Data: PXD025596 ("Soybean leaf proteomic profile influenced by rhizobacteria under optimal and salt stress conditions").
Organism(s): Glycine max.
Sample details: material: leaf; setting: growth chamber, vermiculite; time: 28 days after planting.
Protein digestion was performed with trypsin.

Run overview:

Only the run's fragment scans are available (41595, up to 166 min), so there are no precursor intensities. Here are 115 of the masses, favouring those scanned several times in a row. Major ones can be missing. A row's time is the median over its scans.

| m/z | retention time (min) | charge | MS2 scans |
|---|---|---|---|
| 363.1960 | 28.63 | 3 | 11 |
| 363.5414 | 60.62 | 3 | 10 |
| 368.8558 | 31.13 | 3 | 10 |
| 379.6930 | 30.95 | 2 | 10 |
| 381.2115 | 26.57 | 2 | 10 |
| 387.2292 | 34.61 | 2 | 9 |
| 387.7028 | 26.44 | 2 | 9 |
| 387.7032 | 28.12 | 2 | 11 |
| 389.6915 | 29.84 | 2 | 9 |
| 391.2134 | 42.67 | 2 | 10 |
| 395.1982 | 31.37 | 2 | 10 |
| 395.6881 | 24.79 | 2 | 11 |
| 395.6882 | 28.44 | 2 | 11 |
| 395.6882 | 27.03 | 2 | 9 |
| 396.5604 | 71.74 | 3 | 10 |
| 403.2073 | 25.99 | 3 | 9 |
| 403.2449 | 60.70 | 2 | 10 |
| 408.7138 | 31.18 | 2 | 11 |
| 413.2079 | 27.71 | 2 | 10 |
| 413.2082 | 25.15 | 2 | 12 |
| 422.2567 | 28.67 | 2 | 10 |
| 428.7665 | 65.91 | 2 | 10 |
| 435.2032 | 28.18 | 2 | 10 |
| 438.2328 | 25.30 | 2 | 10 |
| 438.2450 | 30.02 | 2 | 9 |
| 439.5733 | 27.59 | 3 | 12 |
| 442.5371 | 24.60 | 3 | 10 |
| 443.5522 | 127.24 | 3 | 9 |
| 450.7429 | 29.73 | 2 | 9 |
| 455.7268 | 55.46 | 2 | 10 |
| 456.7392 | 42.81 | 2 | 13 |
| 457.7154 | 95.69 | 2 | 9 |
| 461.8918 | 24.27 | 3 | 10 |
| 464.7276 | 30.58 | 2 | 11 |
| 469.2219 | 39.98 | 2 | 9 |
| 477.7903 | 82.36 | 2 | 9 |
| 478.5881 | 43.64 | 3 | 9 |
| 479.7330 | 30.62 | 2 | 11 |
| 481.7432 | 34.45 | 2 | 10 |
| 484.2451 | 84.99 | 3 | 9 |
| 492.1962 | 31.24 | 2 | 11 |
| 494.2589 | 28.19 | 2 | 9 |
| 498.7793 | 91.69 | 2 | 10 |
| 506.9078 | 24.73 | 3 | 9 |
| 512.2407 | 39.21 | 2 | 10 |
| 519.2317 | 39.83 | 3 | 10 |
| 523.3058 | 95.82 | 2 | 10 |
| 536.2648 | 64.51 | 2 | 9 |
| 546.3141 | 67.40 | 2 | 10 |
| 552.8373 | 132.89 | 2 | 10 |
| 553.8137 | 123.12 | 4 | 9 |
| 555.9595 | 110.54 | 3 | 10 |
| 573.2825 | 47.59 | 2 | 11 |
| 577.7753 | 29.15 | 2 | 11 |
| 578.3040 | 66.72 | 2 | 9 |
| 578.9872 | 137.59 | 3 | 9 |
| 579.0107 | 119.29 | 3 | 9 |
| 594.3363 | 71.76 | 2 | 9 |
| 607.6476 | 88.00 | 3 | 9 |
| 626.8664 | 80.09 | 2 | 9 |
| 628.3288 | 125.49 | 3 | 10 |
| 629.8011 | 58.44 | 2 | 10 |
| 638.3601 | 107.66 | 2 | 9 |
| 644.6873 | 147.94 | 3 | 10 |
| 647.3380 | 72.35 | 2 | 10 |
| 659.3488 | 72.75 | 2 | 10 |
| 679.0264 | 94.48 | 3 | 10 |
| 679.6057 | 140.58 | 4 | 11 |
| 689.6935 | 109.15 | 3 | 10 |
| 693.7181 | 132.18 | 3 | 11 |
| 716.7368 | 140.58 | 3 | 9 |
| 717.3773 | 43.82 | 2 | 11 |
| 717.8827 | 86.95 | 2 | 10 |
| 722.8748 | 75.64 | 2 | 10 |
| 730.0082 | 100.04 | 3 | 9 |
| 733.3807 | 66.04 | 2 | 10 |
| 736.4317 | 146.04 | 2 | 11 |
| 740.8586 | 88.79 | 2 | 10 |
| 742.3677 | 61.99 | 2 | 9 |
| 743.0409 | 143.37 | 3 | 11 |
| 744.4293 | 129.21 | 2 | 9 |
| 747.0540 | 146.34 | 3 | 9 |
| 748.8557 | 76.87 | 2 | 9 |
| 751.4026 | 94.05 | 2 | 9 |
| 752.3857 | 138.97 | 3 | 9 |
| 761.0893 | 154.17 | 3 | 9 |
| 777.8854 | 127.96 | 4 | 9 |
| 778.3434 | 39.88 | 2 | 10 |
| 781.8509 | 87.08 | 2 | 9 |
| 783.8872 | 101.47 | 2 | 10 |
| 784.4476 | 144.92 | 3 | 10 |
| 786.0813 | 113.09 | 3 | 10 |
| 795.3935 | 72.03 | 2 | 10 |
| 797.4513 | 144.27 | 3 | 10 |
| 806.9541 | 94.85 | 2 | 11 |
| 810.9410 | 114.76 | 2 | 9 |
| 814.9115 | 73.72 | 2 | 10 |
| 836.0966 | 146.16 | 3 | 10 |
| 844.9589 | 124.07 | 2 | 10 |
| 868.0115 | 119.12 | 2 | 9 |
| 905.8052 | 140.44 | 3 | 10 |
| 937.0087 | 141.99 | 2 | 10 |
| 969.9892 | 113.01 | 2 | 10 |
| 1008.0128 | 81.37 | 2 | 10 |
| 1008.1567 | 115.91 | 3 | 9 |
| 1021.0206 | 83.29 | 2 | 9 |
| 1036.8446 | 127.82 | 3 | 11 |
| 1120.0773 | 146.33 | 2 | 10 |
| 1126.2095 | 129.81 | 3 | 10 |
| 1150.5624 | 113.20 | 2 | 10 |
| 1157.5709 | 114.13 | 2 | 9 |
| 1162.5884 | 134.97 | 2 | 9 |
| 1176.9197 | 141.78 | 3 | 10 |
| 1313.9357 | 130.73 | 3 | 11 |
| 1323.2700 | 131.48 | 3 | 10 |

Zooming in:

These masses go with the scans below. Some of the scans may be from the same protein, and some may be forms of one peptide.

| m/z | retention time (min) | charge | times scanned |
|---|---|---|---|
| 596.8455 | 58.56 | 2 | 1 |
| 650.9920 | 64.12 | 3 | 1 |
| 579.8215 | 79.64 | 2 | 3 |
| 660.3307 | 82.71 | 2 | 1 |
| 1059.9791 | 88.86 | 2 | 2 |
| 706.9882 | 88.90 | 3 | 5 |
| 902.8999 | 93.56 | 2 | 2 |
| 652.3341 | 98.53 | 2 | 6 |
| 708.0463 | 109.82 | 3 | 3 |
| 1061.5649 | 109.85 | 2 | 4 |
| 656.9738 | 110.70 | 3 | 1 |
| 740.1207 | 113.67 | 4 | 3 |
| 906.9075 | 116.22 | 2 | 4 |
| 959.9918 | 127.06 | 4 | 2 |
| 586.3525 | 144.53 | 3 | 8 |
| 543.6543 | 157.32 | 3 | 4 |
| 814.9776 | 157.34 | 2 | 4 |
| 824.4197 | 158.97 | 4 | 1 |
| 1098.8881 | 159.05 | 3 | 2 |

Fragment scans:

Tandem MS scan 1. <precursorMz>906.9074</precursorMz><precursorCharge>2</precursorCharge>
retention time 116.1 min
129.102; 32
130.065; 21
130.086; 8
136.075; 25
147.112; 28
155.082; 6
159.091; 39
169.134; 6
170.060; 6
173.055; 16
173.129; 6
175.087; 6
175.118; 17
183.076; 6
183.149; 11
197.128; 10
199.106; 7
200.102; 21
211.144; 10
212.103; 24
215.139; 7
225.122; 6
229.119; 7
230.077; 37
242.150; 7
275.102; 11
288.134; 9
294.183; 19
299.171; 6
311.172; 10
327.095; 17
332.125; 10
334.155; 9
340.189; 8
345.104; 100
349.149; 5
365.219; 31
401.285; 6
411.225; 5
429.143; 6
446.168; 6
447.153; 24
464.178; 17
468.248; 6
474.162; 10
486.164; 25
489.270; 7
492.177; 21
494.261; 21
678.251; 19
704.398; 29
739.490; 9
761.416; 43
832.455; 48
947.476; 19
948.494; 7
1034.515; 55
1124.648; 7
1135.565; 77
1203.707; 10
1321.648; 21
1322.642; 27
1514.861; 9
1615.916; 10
Assigned peaks: b4 = 345.104; y11 = 1135.565; y10 = 1034.515; y8 = 832.455; y7 = 761.416; W immonium = 159.091; b3 = 230.077; y1-H2O = 129.102; y3 = 365.219; y6 = 704.398; y1 = 147.112; y12 isotope = 1322.642; y12 = 1321.648; b5 = 492.177; y4 = 494.261; y2 = 294.183; y9 = 947.476; b6 = 678.251; b4-H2O = 327.095; a5 = 464.178; b2 = 173.055; int PL-CO = 183.149; int PL = 211.144; b5-H2O = 474.162; int FW = 334.155; int WT = 288.134; y1-NH3 = 130.086; int PLE = 340.189; int GP = 155.082; int PLEA = 411.225
Best candidate: DGGDFWTSDAGPLEAFK (0.99)

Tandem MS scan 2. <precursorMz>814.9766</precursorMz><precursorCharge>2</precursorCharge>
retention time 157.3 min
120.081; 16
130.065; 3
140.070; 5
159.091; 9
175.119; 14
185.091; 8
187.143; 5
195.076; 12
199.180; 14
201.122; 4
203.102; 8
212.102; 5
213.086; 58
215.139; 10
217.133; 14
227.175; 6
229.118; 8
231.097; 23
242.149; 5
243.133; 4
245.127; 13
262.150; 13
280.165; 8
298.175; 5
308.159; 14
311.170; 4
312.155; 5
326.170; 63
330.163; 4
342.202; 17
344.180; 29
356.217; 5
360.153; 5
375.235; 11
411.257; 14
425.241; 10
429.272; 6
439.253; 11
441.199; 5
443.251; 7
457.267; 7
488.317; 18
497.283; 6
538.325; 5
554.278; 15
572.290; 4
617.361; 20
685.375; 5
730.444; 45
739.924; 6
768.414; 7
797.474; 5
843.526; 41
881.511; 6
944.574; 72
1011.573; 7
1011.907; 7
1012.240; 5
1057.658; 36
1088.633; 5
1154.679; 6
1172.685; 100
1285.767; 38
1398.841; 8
Assigned peaks: y10 = 1172.685; y8 = 944.574; b3-H2O = 326.170; b2-H2O = 213.086; y6 = 730.444; y7 = 843.526; y11 = 1285.767; y9 = 1057.658; b3 = 344.180; b2 = 231.097; y5 = 617.361; y4 = 488.317; int LID = 342.202; b5-H2O = 554.278; y1 = 175.119; int LI-CO = 199.180; y2-NH3 = 245.127; y2 = 262.150; b4-H2O = 439.253; y3 = 375.235; int TL = 215.139; int ID = 229.118; y12 = 1398.841; a2 = 203.102; b4 = 457.267; int TLID = 443.251; b7-H2O = 768.414; y10-H2O = 1154.679; a4 = 429.272; int LI = 227.175; int TL-CO = 187.143; int IIE = 356.217; int DLT-H2O = 312.155; b6 = 685.375; b5 = 572.290; int IE = 243.133; int LS = 201.122; int DLT = 330.163
Best candidate: ETLIDLTIIEILSR (0.99)

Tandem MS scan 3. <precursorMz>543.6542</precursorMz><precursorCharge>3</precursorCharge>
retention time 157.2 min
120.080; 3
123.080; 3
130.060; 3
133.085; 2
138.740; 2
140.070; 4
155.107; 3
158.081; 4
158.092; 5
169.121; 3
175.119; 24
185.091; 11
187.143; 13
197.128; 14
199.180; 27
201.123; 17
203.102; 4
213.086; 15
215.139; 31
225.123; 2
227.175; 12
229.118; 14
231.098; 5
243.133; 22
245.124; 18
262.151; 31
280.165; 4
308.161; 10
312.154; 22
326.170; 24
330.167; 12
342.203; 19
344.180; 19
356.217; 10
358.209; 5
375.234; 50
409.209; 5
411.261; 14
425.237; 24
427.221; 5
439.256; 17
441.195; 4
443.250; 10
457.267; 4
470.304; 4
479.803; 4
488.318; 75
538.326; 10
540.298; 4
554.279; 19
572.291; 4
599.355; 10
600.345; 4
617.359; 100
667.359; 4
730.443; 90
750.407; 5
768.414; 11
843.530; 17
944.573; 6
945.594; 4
The same neutral mass as scan 2, in a different charge state and at about the same time. Recurring here: scan 2's y1, y2, y3, y4, y5, y6, y7 and y8.
Assigned peaks: y5 = 617.359; y6 = 730.443; y4 = 488.318; y3 = 375.234; y2 = 262.151; int TL = 215.139; int LI-CO = 199.180; y1 = 175.119; b3-H2O = 326.170; int IE = 243.133; int DLT-H2O = 312.154; b5-H2O = 554.279; int LID = 342.203; b3 = 344.180; y2-NH3 = 245.124; y7 = 843.530; b4-H2O = 439.256; int LS = 201.123; b2-H2O = 213.086; int ID = 229.118; int TL-H2O = 197.128; int TL-CO = 187.143; int LI = 227.175; int DLT = 330.167; b7-H2O = 768.414; int TLID = 443.250; int IIE = 356.217; y5-H2O = 599.355; y8 = 944.573; b2 = 231.098; y3-NH3 = 358.209; y1-NH3 = 158.092; b4 = 457.267; a2 = 203.102; b6-H2O = 667.359; b5 = 572.291; y4-H2O = 470.304; int IE-H2O = 225.123
Best candidate: ETLIDLTIIEILSR (0.99)

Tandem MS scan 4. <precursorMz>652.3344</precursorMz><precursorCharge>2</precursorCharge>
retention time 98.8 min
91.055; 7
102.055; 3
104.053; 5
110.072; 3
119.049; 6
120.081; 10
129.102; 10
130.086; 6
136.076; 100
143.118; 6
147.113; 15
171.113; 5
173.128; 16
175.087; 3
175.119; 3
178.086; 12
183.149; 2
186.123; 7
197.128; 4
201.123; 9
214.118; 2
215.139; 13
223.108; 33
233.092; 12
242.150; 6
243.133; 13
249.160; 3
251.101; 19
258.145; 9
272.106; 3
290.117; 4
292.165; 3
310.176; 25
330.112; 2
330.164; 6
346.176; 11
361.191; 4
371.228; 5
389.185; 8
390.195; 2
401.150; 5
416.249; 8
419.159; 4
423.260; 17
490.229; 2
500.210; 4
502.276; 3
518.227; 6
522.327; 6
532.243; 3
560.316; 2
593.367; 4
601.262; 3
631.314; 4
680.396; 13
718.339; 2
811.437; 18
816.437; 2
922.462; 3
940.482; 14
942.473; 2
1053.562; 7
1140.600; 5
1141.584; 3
Assigned peaks: Y immonium = 136.076; a2 = 223.108; y2 = 310.176; b2 = 251.101; y7 = 811.437; y3 = 423.260; int SL-CO = 173.128; y1 = 147.113; y8 = 940.482; int LE = 243.133; int LE-CO = 215.139; y6 = 680.396; b2-H2O = 233.092; b3-H2O = 346.176; y1-H2O = 129.102; int SAV = 258.145; int SL = 201.123; int MSAV = 389.185; y9 = 1053.562; y1-NH3 = 130.086; int AV-CO = 143.118; y4 = 522.327; int SLE = 330.164; int AV = 171.113; M immonium = 104.053; y10 = 1140.600; int SAVI = 371.228; int MSA = 290.117; int EMSA = 419.159; y5 = 593.367; E immonium = 102.055; y2-H2O = 292.165; int MSA-H2O = 272.106; y8-H2O = 922.462
Best candidate: YSLEMSAVIYK (0.99)

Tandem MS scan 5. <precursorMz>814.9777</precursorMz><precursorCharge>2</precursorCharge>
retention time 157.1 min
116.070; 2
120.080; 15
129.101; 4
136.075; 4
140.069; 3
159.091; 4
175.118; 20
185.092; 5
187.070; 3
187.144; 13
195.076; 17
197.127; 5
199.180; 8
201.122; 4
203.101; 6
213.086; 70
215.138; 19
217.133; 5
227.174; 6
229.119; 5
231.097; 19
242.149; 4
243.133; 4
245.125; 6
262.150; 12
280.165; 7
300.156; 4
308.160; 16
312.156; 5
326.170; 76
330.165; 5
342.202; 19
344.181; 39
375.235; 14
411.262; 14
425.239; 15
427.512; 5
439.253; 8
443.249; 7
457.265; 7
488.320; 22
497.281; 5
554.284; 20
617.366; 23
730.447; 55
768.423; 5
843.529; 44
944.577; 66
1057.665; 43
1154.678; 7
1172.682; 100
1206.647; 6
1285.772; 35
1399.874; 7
Same neutral mass as scan 3, at another charge and at about the same time. Shared peaks include that scan's y1, y2, y3, y4, y5, y6, y7 and y8.
Assigned peaks: y10 = 1172.682; b3-H2O = 326.170; b2-H2O = 213.086; y8 = 944.577; y6 = 730.447; y7 = 843.529; y9 = 1057.665; b3 = 344.181; y11 = 1285.772; y5 = 617.366; y4 = 488.320; y1 = 175.118; b5-H2O = 554.284; int LID = 342.202; b2 = 231.097; int TL = 215.138; y3 = 375.235; int TL-CO = 187.144; y2 = 262.150; int LI-CO = 199.180; b4-H2O = 439.253; int TLID = 443.249; b4 = 457.265; y10-H2O = 1154.678; y2-NH3 = 245.125; a2 = 203.101; int LI = 227.174; b7-H2O = 768.423; int TL-H2O = 197.127; int ID = 229.119; int DLT = 330.165; int DLT-H2O = 312.156; int LS = 201.122; int IE = 243.133
Best candidate: ETLIDLTIIEILSR (0.99)

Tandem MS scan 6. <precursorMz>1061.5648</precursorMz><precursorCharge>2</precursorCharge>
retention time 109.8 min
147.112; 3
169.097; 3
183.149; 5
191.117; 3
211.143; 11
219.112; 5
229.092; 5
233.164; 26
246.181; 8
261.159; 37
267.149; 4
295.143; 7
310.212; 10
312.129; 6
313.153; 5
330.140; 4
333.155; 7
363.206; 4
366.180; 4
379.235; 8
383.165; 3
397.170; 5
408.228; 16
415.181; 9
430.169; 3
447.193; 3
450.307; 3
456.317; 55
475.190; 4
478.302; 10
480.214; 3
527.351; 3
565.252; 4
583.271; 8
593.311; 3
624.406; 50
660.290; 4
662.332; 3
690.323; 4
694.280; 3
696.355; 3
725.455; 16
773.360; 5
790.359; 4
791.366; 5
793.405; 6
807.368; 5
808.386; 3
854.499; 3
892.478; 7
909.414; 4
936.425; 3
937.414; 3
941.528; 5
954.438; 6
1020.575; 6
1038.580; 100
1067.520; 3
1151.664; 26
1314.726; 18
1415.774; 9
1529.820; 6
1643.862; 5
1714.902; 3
Assigned peaks: y10 = 1038.580; y4 = 456.317; y6 = 624.406; b2 = 261.159; a2 = 233.164; y11 = 1151.664; y12 = 1314.726; y7 = 725.455; b3 = 408.228; int LP = 211.143; int PLV = 310.212; int PAPLV = 478.302; int PSET = 415.181; y13 = 1415.774; int PSETPA = 583.271; int PAPL = 379.235; y2 = 246.181; int FAN = 333.155; int FF = 295.143; y10-H2O = 1020.575; y14 = 1529.820; b8-NH3 = 954.438; int NNT-H2O = 312.129; y15 = 1643.862; int LP-CO = 183.149; int NN = 229.092; b7-NH3 = 791.366; int FA = 219.112; y9 = 941.528; int FF-CO = 267.149; int FFA = 366.180; int NNT = 330.140; b6-NH3 = 690.323; y8 = 854.499; y16 = 1714.902; b5 = 593.311; b9-NH3 = 1067.520; y5 = 527.351; int FA-CO = 191.117; y1 = 147.112; int PA = 169.097
Best candidate: IFFANNTYLPSETPAPLVK (0.99)

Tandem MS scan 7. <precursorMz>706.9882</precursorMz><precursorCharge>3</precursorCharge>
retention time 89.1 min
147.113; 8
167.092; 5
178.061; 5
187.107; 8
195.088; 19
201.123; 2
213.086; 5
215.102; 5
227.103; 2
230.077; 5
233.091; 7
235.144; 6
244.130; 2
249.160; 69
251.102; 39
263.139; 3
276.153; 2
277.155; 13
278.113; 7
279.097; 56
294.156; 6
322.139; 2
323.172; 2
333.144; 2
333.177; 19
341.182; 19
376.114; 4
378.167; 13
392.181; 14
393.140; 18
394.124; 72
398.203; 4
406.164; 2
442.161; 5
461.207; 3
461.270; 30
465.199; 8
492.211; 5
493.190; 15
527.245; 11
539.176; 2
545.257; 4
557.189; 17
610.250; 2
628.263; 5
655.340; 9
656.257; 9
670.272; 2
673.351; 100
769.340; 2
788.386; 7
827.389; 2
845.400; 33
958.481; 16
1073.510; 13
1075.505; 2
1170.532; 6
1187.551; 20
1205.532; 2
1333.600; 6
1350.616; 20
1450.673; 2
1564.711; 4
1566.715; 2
Assigned peaks: y6 = 673.351; int DYD = 394.124; a2 = 249.160; int YD = 279.097; int YD-CO = 251.102; y8 = 845.400; y4 = 461.270; y11 = 1187.551; y12 = 1350.616; int PDK = 341.182; y3 = 333.177; int YND = 393.140; int YDYD = 557.189; y9 = 958.481; int DYDV = 493.190; b3 = 392.181; int YDV = 378.167; b2 = 277.155; y10 = 1073.510; int PDKGE = 527.245; y6-H2O = 655.340; y1 = 147.113; int DV-CO = 187.107; int YN = 278.113; y11-NH3 = 1170.532; y12-NH3 = 1333.600; int VY-CO = 235.144; int DV = 215.102; int ND = 230.077; int DVYN = 492.211; int DP = 213.086; int YDY = 442.161; y3++ = 167.092; int PDKG = 398.203; y14 = 1564.711; int VY = 263.139; b6 = 769.340; y2 = 276.153; y8-H2O = 827.389; int DK = 244.130; b5 = 670.272
Best candidate: IYDYDVYNDLGDPDKGEK (0.99)

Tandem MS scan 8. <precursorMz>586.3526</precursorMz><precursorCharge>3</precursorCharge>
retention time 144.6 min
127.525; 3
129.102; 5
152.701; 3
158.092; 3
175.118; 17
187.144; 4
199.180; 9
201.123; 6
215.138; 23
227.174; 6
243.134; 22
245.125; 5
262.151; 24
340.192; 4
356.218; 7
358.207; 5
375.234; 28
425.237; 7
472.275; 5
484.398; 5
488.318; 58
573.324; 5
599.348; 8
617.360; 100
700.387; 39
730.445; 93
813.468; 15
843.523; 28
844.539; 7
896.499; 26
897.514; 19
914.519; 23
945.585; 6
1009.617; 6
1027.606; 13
Compared with scan 5, the neutral mass is about 128.10 Da heavier. The peaks in common include scan 5's y1, y2, y3, y4, y5, y6 and y7. Shifted by that mass: that scan's b3 to 472.275 (b4 here).
Assigned peaks: y5 = 617.360; y6 = 730.445; y4 = 488.318; b6 = 700.387; y3 = 375.234; y7 = 843.523; b8-H2O = 896.499; y2 = 262.151; b8 = 914.519; int TL = 215.138; int IE = 243.134; y1 = 175.118; b7 = 813.468; b9 = 1027.606; int LI-CO = 199.180; y5-H2O = 599.348; int IIE = 356.218; int LI = 227.174; int LS = 201.123; b4 = 472.275; y3-NH3 = 358.207; y2-NH3 = 245.125; int TL-CO = 187.144; y1-NH3 = 158.092
Best candidate: KETLIDLTIIEILSR (0.99)

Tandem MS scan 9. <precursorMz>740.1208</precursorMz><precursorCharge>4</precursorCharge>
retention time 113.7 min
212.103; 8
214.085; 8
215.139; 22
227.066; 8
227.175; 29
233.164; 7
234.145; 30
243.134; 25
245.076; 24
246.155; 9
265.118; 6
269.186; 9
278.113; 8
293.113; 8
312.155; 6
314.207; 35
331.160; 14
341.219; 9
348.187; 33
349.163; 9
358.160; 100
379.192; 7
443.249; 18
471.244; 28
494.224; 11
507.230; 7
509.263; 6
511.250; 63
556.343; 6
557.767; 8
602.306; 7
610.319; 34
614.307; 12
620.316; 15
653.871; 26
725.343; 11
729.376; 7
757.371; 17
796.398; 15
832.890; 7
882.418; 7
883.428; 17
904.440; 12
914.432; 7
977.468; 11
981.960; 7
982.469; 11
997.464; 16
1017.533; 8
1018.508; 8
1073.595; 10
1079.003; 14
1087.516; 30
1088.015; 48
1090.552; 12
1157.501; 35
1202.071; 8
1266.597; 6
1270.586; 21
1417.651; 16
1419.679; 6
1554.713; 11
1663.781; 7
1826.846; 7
Assigned peaks: int LED = 358.160; y4 = 511.250; y18++ isotope = 1088.015; y9 = 1157.501; b3 = 314.207; y5 = 610.319; y3 = 348.187; y18++ = 1087.516; y2 = 234.145; int LI = 227.175; int ILED = 471.244; int LE = 243.134; int ED = 245.076; int TI = 215.139; y10 = 1270.586; y7 = 883.428; y8 = 997.464; y11 = 1417.651; y6 = 796.398; int PNHGTI = 620.316; y18-NH3++ = 1079.003; y3-NH3 = 331.160; y18+++ = 725.343; y4-NH3 = 494.224; y16++ isotope = 982.469; y12 = 1554.713; int PNH = 349.163; int ED-H2O = 227.066; int YN = 278.113; int PN = 212.103; y16++ = 981.960; int PNHGT = 507.230
Best candidate: SLILEDIPNHGTIHFIC[Carbamidomethyl]NSWVYNSK (0.99)

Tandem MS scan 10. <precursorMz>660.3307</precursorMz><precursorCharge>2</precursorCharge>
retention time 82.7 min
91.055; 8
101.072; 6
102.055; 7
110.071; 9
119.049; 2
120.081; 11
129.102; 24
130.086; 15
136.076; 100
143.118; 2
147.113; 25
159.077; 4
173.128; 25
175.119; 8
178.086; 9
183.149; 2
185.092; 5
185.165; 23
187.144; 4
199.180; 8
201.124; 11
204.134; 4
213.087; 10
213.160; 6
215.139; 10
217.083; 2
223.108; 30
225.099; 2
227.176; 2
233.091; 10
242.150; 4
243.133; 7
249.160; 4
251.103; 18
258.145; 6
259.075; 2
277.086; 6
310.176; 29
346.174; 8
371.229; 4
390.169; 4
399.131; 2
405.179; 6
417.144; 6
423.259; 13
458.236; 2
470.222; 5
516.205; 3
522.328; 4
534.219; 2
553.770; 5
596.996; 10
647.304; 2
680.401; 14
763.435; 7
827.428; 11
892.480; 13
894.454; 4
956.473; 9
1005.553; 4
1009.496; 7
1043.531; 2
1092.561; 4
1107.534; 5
Against scan 4, this peptide measures about 15.99 Da heavier. Recurring here: scan 4's b2, y1, y2, y3, y4 and y6. Moved by the same mass: that scan's y7 to 827.428, y8 to 956.473.
Assigned peaks: Y immonium = 136.076; a2 = 223.108; y2 = 310.176; int SL-CO = 173.128; y1 = 147.113; y1-H2O = 129.102; int VI-CO = 185.165; b2 = 251.103; y1-NH3 = 130.086; y6 = 680.401; y3 = 423.259; y8-CH4SO = 892.480; int SL = 201.124; y7 = 827.428; b2-H2O = 233.091; int LE-CO = 215.139; y8 = 956.473; b3-H2O = 346.174; int LE = 243.133; y7-CH4SO = 763.435; E immonium = 102.055; int VI = 213.160; int SAV = 258.145; int M[Oxidation]SAV = 405.179; int EM[Oxidation] = 277.086; y8-NH3++ = 470.222; int SAVI = 371.229; y4 = 522.328; int SA = 159.077; int LEM[Oxidation] = 390.169; int EM[Oxidation]-H2O = 259.075
Best candidate: YSLEM[Oxidation]SAVIYK (0.99)

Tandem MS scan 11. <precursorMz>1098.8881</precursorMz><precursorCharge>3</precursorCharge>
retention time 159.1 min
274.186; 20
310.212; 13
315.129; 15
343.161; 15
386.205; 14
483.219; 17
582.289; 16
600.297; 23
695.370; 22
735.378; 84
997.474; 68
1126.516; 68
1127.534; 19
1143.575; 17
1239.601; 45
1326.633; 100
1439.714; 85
Assigned peaks: y11 = 1326.633; y12 = 1439.714; y6 = 735.378; y8 = 997.474; y9 = 1126.516; y10 = 1239.601; b6 = 600.297; b7-H2O = 695.370; y2 = 274.186; b5-H2O = 483.219; b6-H2O = 582.289; int QDV = 343.161; int AQD = 315.129; b4 = 386.205; int VLP = 310.212
Best candidate: SVAQDVLPVLTDAFDGNLLSLEFDNFAEVR (0.90)

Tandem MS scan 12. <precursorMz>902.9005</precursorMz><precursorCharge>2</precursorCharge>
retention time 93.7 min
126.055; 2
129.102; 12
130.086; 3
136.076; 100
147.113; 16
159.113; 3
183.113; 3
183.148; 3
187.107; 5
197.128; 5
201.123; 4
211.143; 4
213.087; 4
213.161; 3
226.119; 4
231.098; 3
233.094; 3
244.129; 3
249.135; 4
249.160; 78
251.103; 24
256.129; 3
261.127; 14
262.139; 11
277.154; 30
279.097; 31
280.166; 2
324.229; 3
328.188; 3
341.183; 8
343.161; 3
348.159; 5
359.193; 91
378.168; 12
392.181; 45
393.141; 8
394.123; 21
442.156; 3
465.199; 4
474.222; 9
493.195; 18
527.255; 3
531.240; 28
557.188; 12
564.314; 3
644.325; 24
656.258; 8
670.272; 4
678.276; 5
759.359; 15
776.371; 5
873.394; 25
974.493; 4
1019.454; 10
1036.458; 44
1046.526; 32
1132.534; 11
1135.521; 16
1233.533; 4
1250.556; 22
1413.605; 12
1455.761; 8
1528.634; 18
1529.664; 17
Compared with scan 7, this peptide measures about 314.16 Da lighter. Shared peaks include that scan's b2, b3, b5 and y1. Moved by the same mass: scan 7's y6 to 359.193 (y3 here), y8 to 531.240 (y5 here), y9 to 644.325 (y6 here), y10 to 759.359 (y7 here), y11 to 873.394 (y8 here).
Assigned peaks: Y immonium = 136.076; y3 = 359.193; a2 = 249.160; b3 = 392.181; y9 = 1036.458; int YD = 279.097; b2 = 277.154; y5 = 531.240; y8 = 873.394; int YD-CO = 251.103; y6 = 644.325; y11 = 1250.556; int DYD = 394.123; y13 = 1528.634; int DYDV = 493.195; y10 = 1135.521; y1 = 147.113; y7 = 759.359; y12 = 1413.605; int YDV = 378.168; int YDYD = 557.188; y1-H2O = 129.102; y2 = 262.139; y4 = 474.222; y3-H2O = 341.183; int YND = 393.141; b5 = 670.272; y11-NH3 = 1233.533; int DP = 213.087; y1-NH3 = 130.086; int NDL = 343.161; y2-H2O = 244.129
Best candidate: IYDYDVYNDLGDPDK (0.99)

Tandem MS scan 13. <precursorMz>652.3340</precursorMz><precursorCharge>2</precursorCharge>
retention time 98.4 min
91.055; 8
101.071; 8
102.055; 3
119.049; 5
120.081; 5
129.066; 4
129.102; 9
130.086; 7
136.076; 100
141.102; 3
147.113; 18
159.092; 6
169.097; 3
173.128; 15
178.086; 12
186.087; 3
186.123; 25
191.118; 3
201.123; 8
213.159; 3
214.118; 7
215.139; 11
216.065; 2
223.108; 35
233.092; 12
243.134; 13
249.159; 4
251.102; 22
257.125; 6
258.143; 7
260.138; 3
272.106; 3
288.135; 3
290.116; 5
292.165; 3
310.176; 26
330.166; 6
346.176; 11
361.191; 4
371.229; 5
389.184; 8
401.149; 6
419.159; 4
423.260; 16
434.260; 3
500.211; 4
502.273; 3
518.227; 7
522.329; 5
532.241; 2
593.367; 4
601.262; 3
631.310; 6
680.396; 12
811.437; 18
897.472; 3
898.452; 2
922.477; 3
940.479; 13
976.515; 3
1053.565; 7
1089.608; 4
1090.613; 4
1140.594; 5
Same precursor as scan 4 and at about the same time. Recurring here: that scan's y3, y4, y5, y6, y7, y8, y9 and y10.
Assigned peaks: Y immonium = 136.076; a2 = 223.108; y2 = 310.176; b2 = 251.102; y1 = 147.113; y7 = 811.437; y3 = 423.260; int SL-CO = 173.128; y8 = 940.479; int LE = 243.134; b2-H2O = 233.092; y6 = 680.396; int LE-CO = 215.139; b3-H2O = 346.176; y1-H2O = 129.102; int SL = 201.123; int MSAV = 389.184; y9 = 1053.565; int SAV = 258.143; y1-NH3 = 130.086; int SLE = 330.166; y4 = 522.329; y10 = 1140.594; int SAVI = 371.229; int MSA = 290.116; int EMSA = 419.159; y5 = 593.367; y8-H2O = 922.477; E immonium = 102.055; int VI = 213.159; int MSA-H2O = 272.106; y2-H2O = 292.165
Best candidate: YSLEMSAVIYK (0.99)

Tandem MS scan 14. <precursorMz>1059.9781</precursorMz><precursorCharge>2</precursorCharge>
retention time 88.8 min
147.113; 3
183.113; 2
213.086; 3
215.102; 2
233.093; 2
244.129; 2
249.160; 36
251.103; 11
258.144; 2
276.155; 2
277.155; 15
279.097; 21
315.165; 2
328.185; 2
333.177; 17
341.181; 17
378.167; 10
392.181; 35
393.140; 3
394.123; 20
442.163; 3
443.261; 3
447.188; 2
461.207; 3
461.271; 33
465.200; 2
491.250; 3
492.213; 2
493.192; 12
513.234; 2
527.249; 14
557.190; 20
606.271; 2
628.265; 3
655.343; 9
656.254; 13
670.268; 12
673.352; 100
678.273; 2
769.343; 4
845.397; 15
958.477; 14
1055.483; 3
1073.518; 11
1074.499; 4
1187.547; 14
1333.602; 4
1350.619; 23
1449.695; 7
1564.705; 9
The same neutral mass as scan 7, in a different charge state and at about the same time. Shared peaks include that scan's y4, y6, y8, y9, y10, y11, y12 and y14.
Assigned peaks: y6 = 673.352; a2 = 249.160; b3 = 392.181; y4 = 461.271; y12 = 1350.619; int YD = 279.097; int YDYD = 557.190; int DYD = 394.123; int PDK = 341.181; y3 = 333.177; y8 = 845.397; b2 = 277.155; y9 = 958.477; y11 = 1187.547; int PDKGE = 527.249; b5 = 670.268; int DYDV = 493.192; int YD-CO = 251.103; y10 = 1073.518; int YDV = 378.167; y6-H2O = 655.343; y14 = 1564.705; y13 = 1449.695; b6 = 769.343; y12-NH3 = 1333.602; y1 = 147.113; int YND = 393.140; int DP = 213.086; y4-H2O = 443.261; y10-H2O = 1055.483; int YDY = 442.163; int DK = 244.129; y2 = 276.155; int DV = 215.102; y3-H2O = 315.165; y2-H2O = 258.144
Best candidate: IYDYDVYNDLGDPDKGEK (0.99)

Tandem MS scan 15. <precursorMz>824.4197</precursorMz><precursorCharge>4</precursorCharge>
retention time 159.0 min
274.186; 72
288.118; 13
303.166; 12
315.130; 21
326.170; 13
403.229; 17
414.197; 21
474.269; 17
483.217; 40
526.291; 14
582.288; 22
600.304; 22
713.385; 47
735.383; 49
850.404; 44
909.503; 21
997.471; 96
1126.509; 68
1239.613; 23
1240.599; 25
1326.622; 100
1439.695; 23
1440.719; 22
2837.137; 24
Same neutral mass as scan 11, in a different charge state and at about the same time. Recurring here: that scan's b6, y2, y6, y8, y9, y10, y11 and y12.
Assigned peaks: y11 = 1326.622; y8 = 997.471; y2 = 274.186; y9 = 1126.509; y6 = 735.383; b7 = 713.385; y7 = 850.404; b5-H2O = 483.217; y12 = 1439.695; y10 = 1239.613; b6-H2O = 582.288; b6 = 600.304; b9 = 909.503; int AQD = 315.130; int VAQD = 414.197; y3 = 403.229; y4 = 474.269; int TDA = 288.118
Best candidate: SVAQDVLPVLTDAFDGNLLSLEFDNFAEVR (0.90)

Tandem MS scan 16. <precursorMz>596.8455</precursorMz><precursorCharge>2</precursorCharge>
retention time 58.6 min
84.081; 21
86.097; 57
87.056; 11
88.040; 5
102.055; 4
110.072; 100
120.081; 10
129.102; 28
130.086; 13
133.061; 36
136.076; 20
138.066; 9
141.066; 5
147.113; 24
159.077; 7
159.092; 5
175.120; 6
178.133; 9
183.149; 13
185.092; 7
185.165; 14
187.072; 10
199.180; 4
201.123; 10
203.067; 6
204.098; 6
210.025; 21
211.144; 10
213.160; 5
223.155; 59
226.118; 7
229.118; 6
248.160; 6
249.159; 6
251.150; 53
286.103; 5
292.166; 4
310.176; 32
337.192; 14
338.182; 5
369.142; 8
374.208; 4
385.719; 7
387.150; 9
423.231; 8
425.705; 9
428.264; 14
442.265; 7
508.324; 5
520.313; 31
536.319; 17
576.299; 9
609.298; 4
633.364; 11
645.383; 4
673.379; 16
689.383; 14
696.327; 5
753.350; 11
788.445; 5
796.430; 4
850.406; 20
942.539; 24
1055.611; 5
Assigned peaks: H immonium = 110.072; a2 = 223.155; L/I immonium = 86.097; b2 = 251.150; y2 = 310.176; y4 = 520.313; y1-H2O = 129.102; y1 = 147.113; y8 = 942.539; K-NH3 immonium = 84.081; Y immonium = 136.076; b5 = 536.319; b6 = 673.379; b6++ = 337.192; y1-NH3 = 130.086; int PI-CO = 183.149; int PI = 211.144; int LS = 201.123; b7++ = 385.719; b8++ = 442.265; a5 = 508.324; b3 = 338.182; a6 = 645.383; int PIY = 374.208; y2-H2O = 292.166
Best candidate: HLSVVHPIYK (0.99)
Another precursor seems to contribute: LDDPGSGTFER [z=2] - y1 = 175.120; b2 = 229.118; y5 = 609.298; y6 = 696.327; y7 = 753.350; y8 = 850.406

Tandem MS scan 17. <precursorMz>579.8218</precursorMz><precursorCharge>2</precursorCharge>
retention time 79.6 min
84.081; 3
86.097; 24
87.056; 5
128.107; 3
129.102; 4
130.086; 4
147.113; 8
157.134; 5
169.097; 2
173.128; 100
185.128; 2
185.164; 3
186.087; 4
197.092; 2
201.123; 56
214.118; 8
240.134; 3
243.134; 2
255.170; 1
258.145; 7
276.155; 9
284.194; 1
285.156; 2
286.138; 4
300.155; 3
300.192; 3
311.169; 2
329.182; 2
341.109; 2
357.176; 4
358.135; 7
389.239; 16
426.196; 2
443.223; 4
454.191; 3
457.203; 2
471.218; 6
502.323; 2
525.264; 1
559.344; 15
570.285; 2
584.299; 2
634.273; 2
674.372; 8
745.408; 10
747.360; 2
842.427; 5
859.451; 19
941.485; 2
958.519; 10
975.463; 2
Assigned peaks: a2 = 173.128; b2 = 201.123; L/I immonium = 86.097; y8 = 859.451; y3 = 389.239; y5 = 559.344; y9 = 958.519; y7 = 745.408; y2 = 276.155; y1 = 147.113; y6 = 674.372; int VN = 214.118; y2-H2O = 258.145; int NADG = 358.135; N immonium = 87.056; y8-NH3 = 842.427; int ADGI = 357.176; int DGI = 286.138; int NA = 186.087; y1-NH3 = 130.086; y1-H2O = 129.102; b3 = 300.192; K-NH3 immonium = 84.081; y4 = 502.323; int VNA = 285.156; int IE = 243.134; y9-NH3 = 941.485; int GII = 284.194
Best candidate: SLVNADGIIEK (0.99)

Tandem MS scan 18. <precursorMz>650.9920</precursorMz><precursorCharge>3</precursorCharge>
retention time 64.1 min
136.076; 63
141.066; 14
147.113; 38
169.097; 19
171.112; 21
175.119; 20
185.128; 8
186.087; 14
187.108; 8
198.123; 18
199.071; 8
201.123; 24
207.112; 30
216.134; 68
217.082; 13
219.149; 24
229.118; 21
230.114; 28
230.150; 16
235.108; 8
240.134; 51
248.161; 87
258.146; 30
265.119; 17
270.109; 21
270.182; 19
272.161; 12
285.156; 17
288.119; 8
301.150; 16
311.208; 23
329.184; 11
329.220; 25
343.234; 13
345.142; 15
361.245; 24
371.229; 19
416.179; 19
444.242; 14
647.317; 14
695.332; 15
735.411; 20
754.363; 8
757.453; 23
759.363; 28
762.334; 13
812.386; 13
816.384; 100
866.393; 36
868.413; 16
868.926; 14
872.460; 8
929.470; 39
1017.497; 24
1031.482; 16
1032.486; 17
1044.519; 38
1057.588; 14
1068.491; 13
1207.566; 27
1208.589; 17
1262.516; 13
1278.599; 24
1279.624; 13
Assigned peaks: y2 = 248.161; b2 = 216.134; Y immonium = 136.076; y9 = 1044.519; y1 = 147.113; y10 = 1207.566; b3 = 329.220; y11 = 1278.599; y3 = 361.245; b3-H2O = 311.208; y6 = 735.411; int DTQA = 416.179; b2-H2O = 198.123; y15++ = 868.413; y2-H2O = 230.150; int TQA = 301.150; int DTQ = 345.142; y12-NH3++ = 695.332; b4 = 444.242; y3-H2O = 343.234; y13++ = 754.363; y7 = 872.460
Best candidate: SKLDTQAYGDHTC[Carbamidomethyl]IITK (0.99)

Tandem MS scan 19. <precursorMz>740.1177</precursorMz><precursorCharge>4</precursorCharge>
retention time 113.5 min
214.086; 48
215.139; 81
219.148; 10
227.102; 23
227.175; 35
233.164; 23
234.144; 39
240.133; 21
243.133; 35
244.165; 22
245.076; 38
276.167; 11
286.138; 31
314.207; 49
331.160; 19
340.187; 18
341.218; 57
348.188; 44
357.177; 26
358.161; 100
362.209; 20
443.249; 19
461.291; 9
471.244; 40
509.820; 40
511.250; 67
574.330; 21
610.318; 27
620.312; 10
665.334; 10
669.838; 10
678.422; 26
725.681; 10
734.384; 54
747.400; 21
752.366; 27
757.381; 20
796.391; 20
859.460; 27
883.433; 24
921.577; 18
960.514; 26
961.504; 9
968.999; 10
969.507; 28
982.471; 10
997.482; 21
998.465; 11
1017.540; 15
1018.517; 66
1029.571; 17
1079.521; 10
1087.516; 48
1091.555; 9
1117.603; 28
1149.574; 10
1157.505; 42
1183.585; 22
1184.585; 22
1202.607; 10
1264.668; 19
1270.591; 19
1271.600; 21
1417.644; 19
Same precursor as scan 9 and at about the same time. Shared peaks include scan 9's y5, y6, y7, y8, y9, y10, y11 and y18++.
Assigned peaks: int LED = 358.161; y4 = 511.250; b3 = 314.207; y18++ = 1087.516; y3 = 348.188; y9 = 1157.505; int ILED = 471.244; y2 = 234.144; y5 = 610.318; y7 = 883.433; y10 isotope = 1271.600; y8 = 997.482; y6 = 796.391; y10 = 1270.591; y11 = 1417.644; y3-NH3 = 331.160; int PNHGTI = 620.312
Best candidate: SLILEDIPNHGTIHFIC[Carbamidomethyl]NSWVYNSK (0.99)

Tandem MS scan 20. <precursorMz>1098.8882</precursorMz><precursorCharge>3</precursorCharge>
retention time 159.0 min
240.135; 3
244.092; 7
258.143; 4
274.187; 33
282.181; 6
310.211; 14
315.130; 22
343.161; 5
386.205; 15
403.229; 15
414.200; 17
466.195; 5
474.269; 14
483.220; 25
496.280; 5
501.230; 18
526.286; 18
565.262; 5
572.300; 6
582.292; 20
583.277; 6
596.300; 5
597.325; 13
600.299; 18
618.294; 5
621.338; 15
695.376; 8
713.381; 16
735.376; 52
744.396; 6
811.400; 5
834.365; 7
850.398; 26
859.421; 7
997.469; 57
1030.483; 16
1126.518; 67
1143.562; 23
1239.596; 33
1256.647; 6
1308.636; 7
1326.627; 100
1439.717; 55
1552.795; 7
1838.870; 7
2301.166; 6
Same precursor as scan 11 and at about the same time. The peaks in common include that scan's b6, y2, y6, y8, y9, y10, y11 and y12.
Assigned peaks: y11 = 1326.627; y9 = 1126.518; y8 = 997.469; y12 = 1439.717; y6 = 735.376; y10 = 1239.596; y2 = 274.187; y7 = 850.398; b5-H2O = 483.220; int AQD = 315.130; b6-H2O = 582.292; b6 = 600.299; int PVLTD = 526.286; b5 = 501.230; int VAQD = 414.200; b7 = 713.381; b4 = 386.205; y5 = 621.338; y3 = 403.229; int VLP = 310.211; y4 = 474.269; int PVLTDA = 597.325; b7-H2O = 695.376; y13 = 1552.795; y11-H2O = 1308.636; int QD = 244.092; y16 = 1838.870; a6 = 572.300; b6-NH3 = 583.277; int QDV = 343.161; b3 = 258.143; b3-H2O = 240.135
Best candidate: SVAQDVLPVLTDAFDGNLLSLEFDNFAEVR (0.99)

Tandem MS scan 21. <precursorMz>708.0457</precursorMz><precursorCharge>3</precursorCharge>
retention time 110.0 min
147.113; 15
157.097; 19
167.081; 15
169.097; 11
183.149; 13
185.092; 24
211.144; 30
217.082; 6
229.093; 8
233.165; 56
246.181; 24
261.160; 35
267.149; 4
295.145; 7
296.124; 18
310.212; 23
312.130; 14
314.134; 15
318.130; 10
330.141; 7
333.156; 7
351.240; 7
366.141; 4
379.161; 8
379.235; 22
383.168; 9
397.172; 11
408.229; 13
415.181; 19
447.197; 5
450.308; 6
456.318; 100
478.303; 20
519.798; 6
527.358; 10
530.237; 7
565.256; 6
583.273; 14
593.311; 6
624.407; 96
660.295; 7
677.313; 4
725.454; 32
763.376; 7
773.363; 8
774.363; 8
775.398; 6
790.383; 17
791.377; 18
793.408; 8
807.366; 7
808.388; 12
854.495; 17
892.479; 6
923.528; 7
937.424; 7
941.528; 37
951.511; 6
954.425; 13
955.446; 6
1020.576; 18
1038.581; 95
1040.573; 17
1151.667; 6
The same neutral mass as scan 6, at another charge and at about the same time. Shared peaks include scan 6's y4, y5, y6, y7, y8, y9, y10 and y11.
Assigned peaks: y4 = 456.318; y6 = 624.407; y10 = 1038.581; a2 = 233.165; y9 = 941.528; b2 = 261.160; y7 = 725.454; int LP = 211.144; y2 = 246.181; int PS = 185.092; int PLV = 310.212; int PAPL = 379.235; int PAPLV = 478.303; int PS-CO = 157.097; int PSET = 415.181; int PSE-H2O = 296.124; b7-NH3 = 791.377; y10-H2O = 1020.576; b7-H2O = 790.383; y8 = 854.495; int PSE = 314.134; y1 = 147.113; int PS-H2O = 167.081; int PSETPA = 583.273; int NNT-H2O = 312.130; b3 = 408.229; int LP-CO = 183.149; int PA = 169.097; int SET = 318.130; y5 = 527.358; int NTY = 379.161; int NN = 229.093; int FF = 295.145; int FAN = 333.156; int NNT = 330.141; y10++ = 519.798; b5 = 593.311; y11 = 1151.667; int SE = 217.082; int FANN = 447.197; int FF-CO = 267.149
Best candidate: IFFANNTYLPSETPAPLVK (0.99)

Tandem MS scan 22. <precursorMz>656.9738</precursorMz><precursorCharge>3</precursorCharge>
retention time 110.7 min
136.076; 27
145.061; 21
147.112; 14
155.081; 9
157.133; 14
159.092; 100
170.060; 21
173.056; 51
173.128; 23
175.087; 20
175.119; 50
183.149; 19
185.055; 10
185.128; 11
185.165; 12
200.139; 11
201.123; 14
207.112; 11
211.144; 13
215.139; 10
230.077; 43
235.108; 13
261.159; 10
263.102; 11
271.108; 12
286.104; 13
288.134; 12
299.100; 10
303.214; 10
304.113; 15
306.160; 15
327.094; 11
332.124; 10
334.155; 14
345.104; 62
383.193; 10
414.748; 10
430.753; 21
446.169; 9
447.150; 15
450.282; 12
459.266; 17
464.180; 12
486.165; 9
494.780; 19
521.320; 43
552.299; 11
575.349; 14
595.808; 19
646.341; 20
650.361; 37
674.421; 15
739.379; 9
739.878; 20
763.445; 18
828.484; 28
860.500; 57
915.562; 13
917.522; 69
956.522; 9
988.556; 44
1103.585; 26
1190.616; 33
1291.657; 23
Against scan 1, this peptide measures about 156.10 Da heavier. Shared peaks include that scan's b2, b3 and b4. Shifted by that mass: that scan's y1 to 303.214 (y2 here), y2 to 450.282 (y3 here), y3 to 521.320 (y4 here), y4 to 650.361 (y5 here), y6 to 860.500 (y7 here).
Assigned peaks: W immonium = 159.092; y8 = 917.522; b4 = 345.104; y7 = 860.500; b2 = 173.056; y1 = 175.119; y9 = 988.556; y4 = 521.320; b3 = 230.077; y5 = 650.361; y11 = 1190.616; y10 = 1103.585; y12 = 1291.657; a2 = 145.061; y7++ = 430.753; y12++ = 646.341; y9++ = 494.780; y11++ = 595.808; int PL-CO = 183.149; y6 = 763.445; y8++ = 459.266; int TSD = 304.113; int FW-CO = 306.160; int FW = 334.155; int DF-CO = 235.108; int TSD-H2O = 286.104; int PL = 211.144; y3 = 450.282; int WT = 288.134; y10++ = 552.299; int DF = 263.102; b4-H2O = 327.094; y2 = 303.214; y13++ = 739.379; int GP = 155.081
Best candidate: DGGDFWTSDAGPLEAFKR (0.99)

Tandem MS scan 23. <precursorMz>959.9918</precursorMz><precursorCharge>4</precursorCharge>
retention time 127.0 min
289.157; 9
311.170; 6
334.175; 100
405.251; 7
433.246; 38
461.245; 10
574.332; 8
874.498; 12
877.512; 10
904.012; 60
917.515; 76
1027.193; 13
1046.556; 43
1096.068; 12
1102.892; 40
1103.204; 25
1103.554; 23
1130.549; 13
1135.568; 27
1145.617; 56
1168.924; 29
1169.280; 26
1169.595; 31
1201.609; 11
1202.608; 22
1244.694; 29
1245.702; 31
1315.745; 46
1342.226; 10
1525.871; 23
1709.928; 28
Assigned peaks: b3 = 334.175; y8 = 917.515; y10 = 1145.617; y12 = 1315.745; y9 = 1046.556; b4 = 433.246; y11 isotope = 1245.702; y11 = 1244.694; y29+++ = 1135.568; y19++ = 1096.068; y31+++ = 1201.609; y4 = 461.245; y2 = 289.157; y5 = 574.332; a4 = 405.251
Best candidate: AYVVVNDAC[Carbamidomethyl]YHQIISHWLNTHAVVEPFVIATNR (0.90)

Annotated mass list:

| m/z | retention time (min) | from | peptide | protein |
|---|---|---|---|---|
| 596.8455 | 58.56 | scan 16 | HLSVVHPIYK | a variant or close relative of LOX1.5 |
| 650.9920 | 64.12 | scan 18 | SKLDTQAYGDHTC[Carbamidomethyl]IITK | a variant or close relative of LOX1.5 |
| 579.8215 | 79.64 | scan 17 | SLVNADGIIEK | a variant or close relative of LOX1.5 |
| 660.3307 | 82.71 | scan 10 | YSLEM[Oxidation]SAVIYK | a variant or close relative of LOX1.5 |
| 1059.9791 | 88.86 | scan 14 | IYDYDVYNDLGDPDKGEK | a variant or close relative of LOX1.5 |
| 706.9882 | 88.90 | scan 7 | IYDYDVYNDLGDPDKGEK | a variant or close relative of LOX1.5 |
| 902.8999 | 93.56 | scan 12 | IYDYDVYNDLGDPDK | a variant or close relative of LOX1.5 |
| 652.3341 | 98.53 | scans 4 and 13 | YSLEMSAVIYK | a variant or close relative of LOX1.5 |
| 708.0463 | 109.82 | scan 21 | IFFANNTYLPSETPAPLVK | a variant or close relative of LOX1.5 |
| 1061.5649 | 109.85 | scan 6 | IFFANNTYLPSETPAPLVK | a variant or close relative of LOX1.5 |
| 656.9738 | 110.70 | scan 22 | DGGDFWTSDAGPLEAFKR | a variant or close relative of LOX1.5 |
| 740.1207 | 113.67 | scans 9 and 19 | SLILEDIPNHGTIHFIC[Carbamidomethyl]NSWVYNSK | a variant or close relative of LOX1.5 |
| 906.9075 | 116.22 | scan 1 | DGGDFWTSDAGPLEAFK | a variant or close relative of LOX1.5 |
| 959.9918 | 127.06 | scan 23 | AYVVVNDAC[Carbamidomethyl]YHQIISHWLNTHAVVEPFVIATNR | a variant or close relative of LOX1.5 |
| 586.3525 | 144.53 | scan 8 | KETLIDLTIIEILSR | a variant or close relative of LOX1.5 |
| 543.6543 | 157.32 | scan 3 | ETLIDLTIIEILSR | a variant or close relative of LOX1.5 |
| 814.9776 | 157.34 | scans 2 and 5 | ETLIDLTIIEILSR | a variant or close relative of LOX1.5 |
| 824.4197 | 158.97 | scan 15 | SVAQDVLPVLTDAFDGNLLSLEFDNFAEVR | a variant or close relative of LOX1.5 |
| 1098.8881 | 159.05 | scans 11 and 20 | SVAQDVLPVLTDAFDGNLLSLEFDNFAEVR | a variant or close relative of LOX1.5 |

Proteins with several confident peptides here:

- Scans 1, 2, 3, 4, 5, 6, 7, 8, 9, 10, 11, 12, 13, 14, 15, 16, 17, 18, 19, 20, 21, 22 and 23: 14 peptides of Linoleate 9S-lipoxygenase-4 (LOX1.5, P38417) or of its close relatives.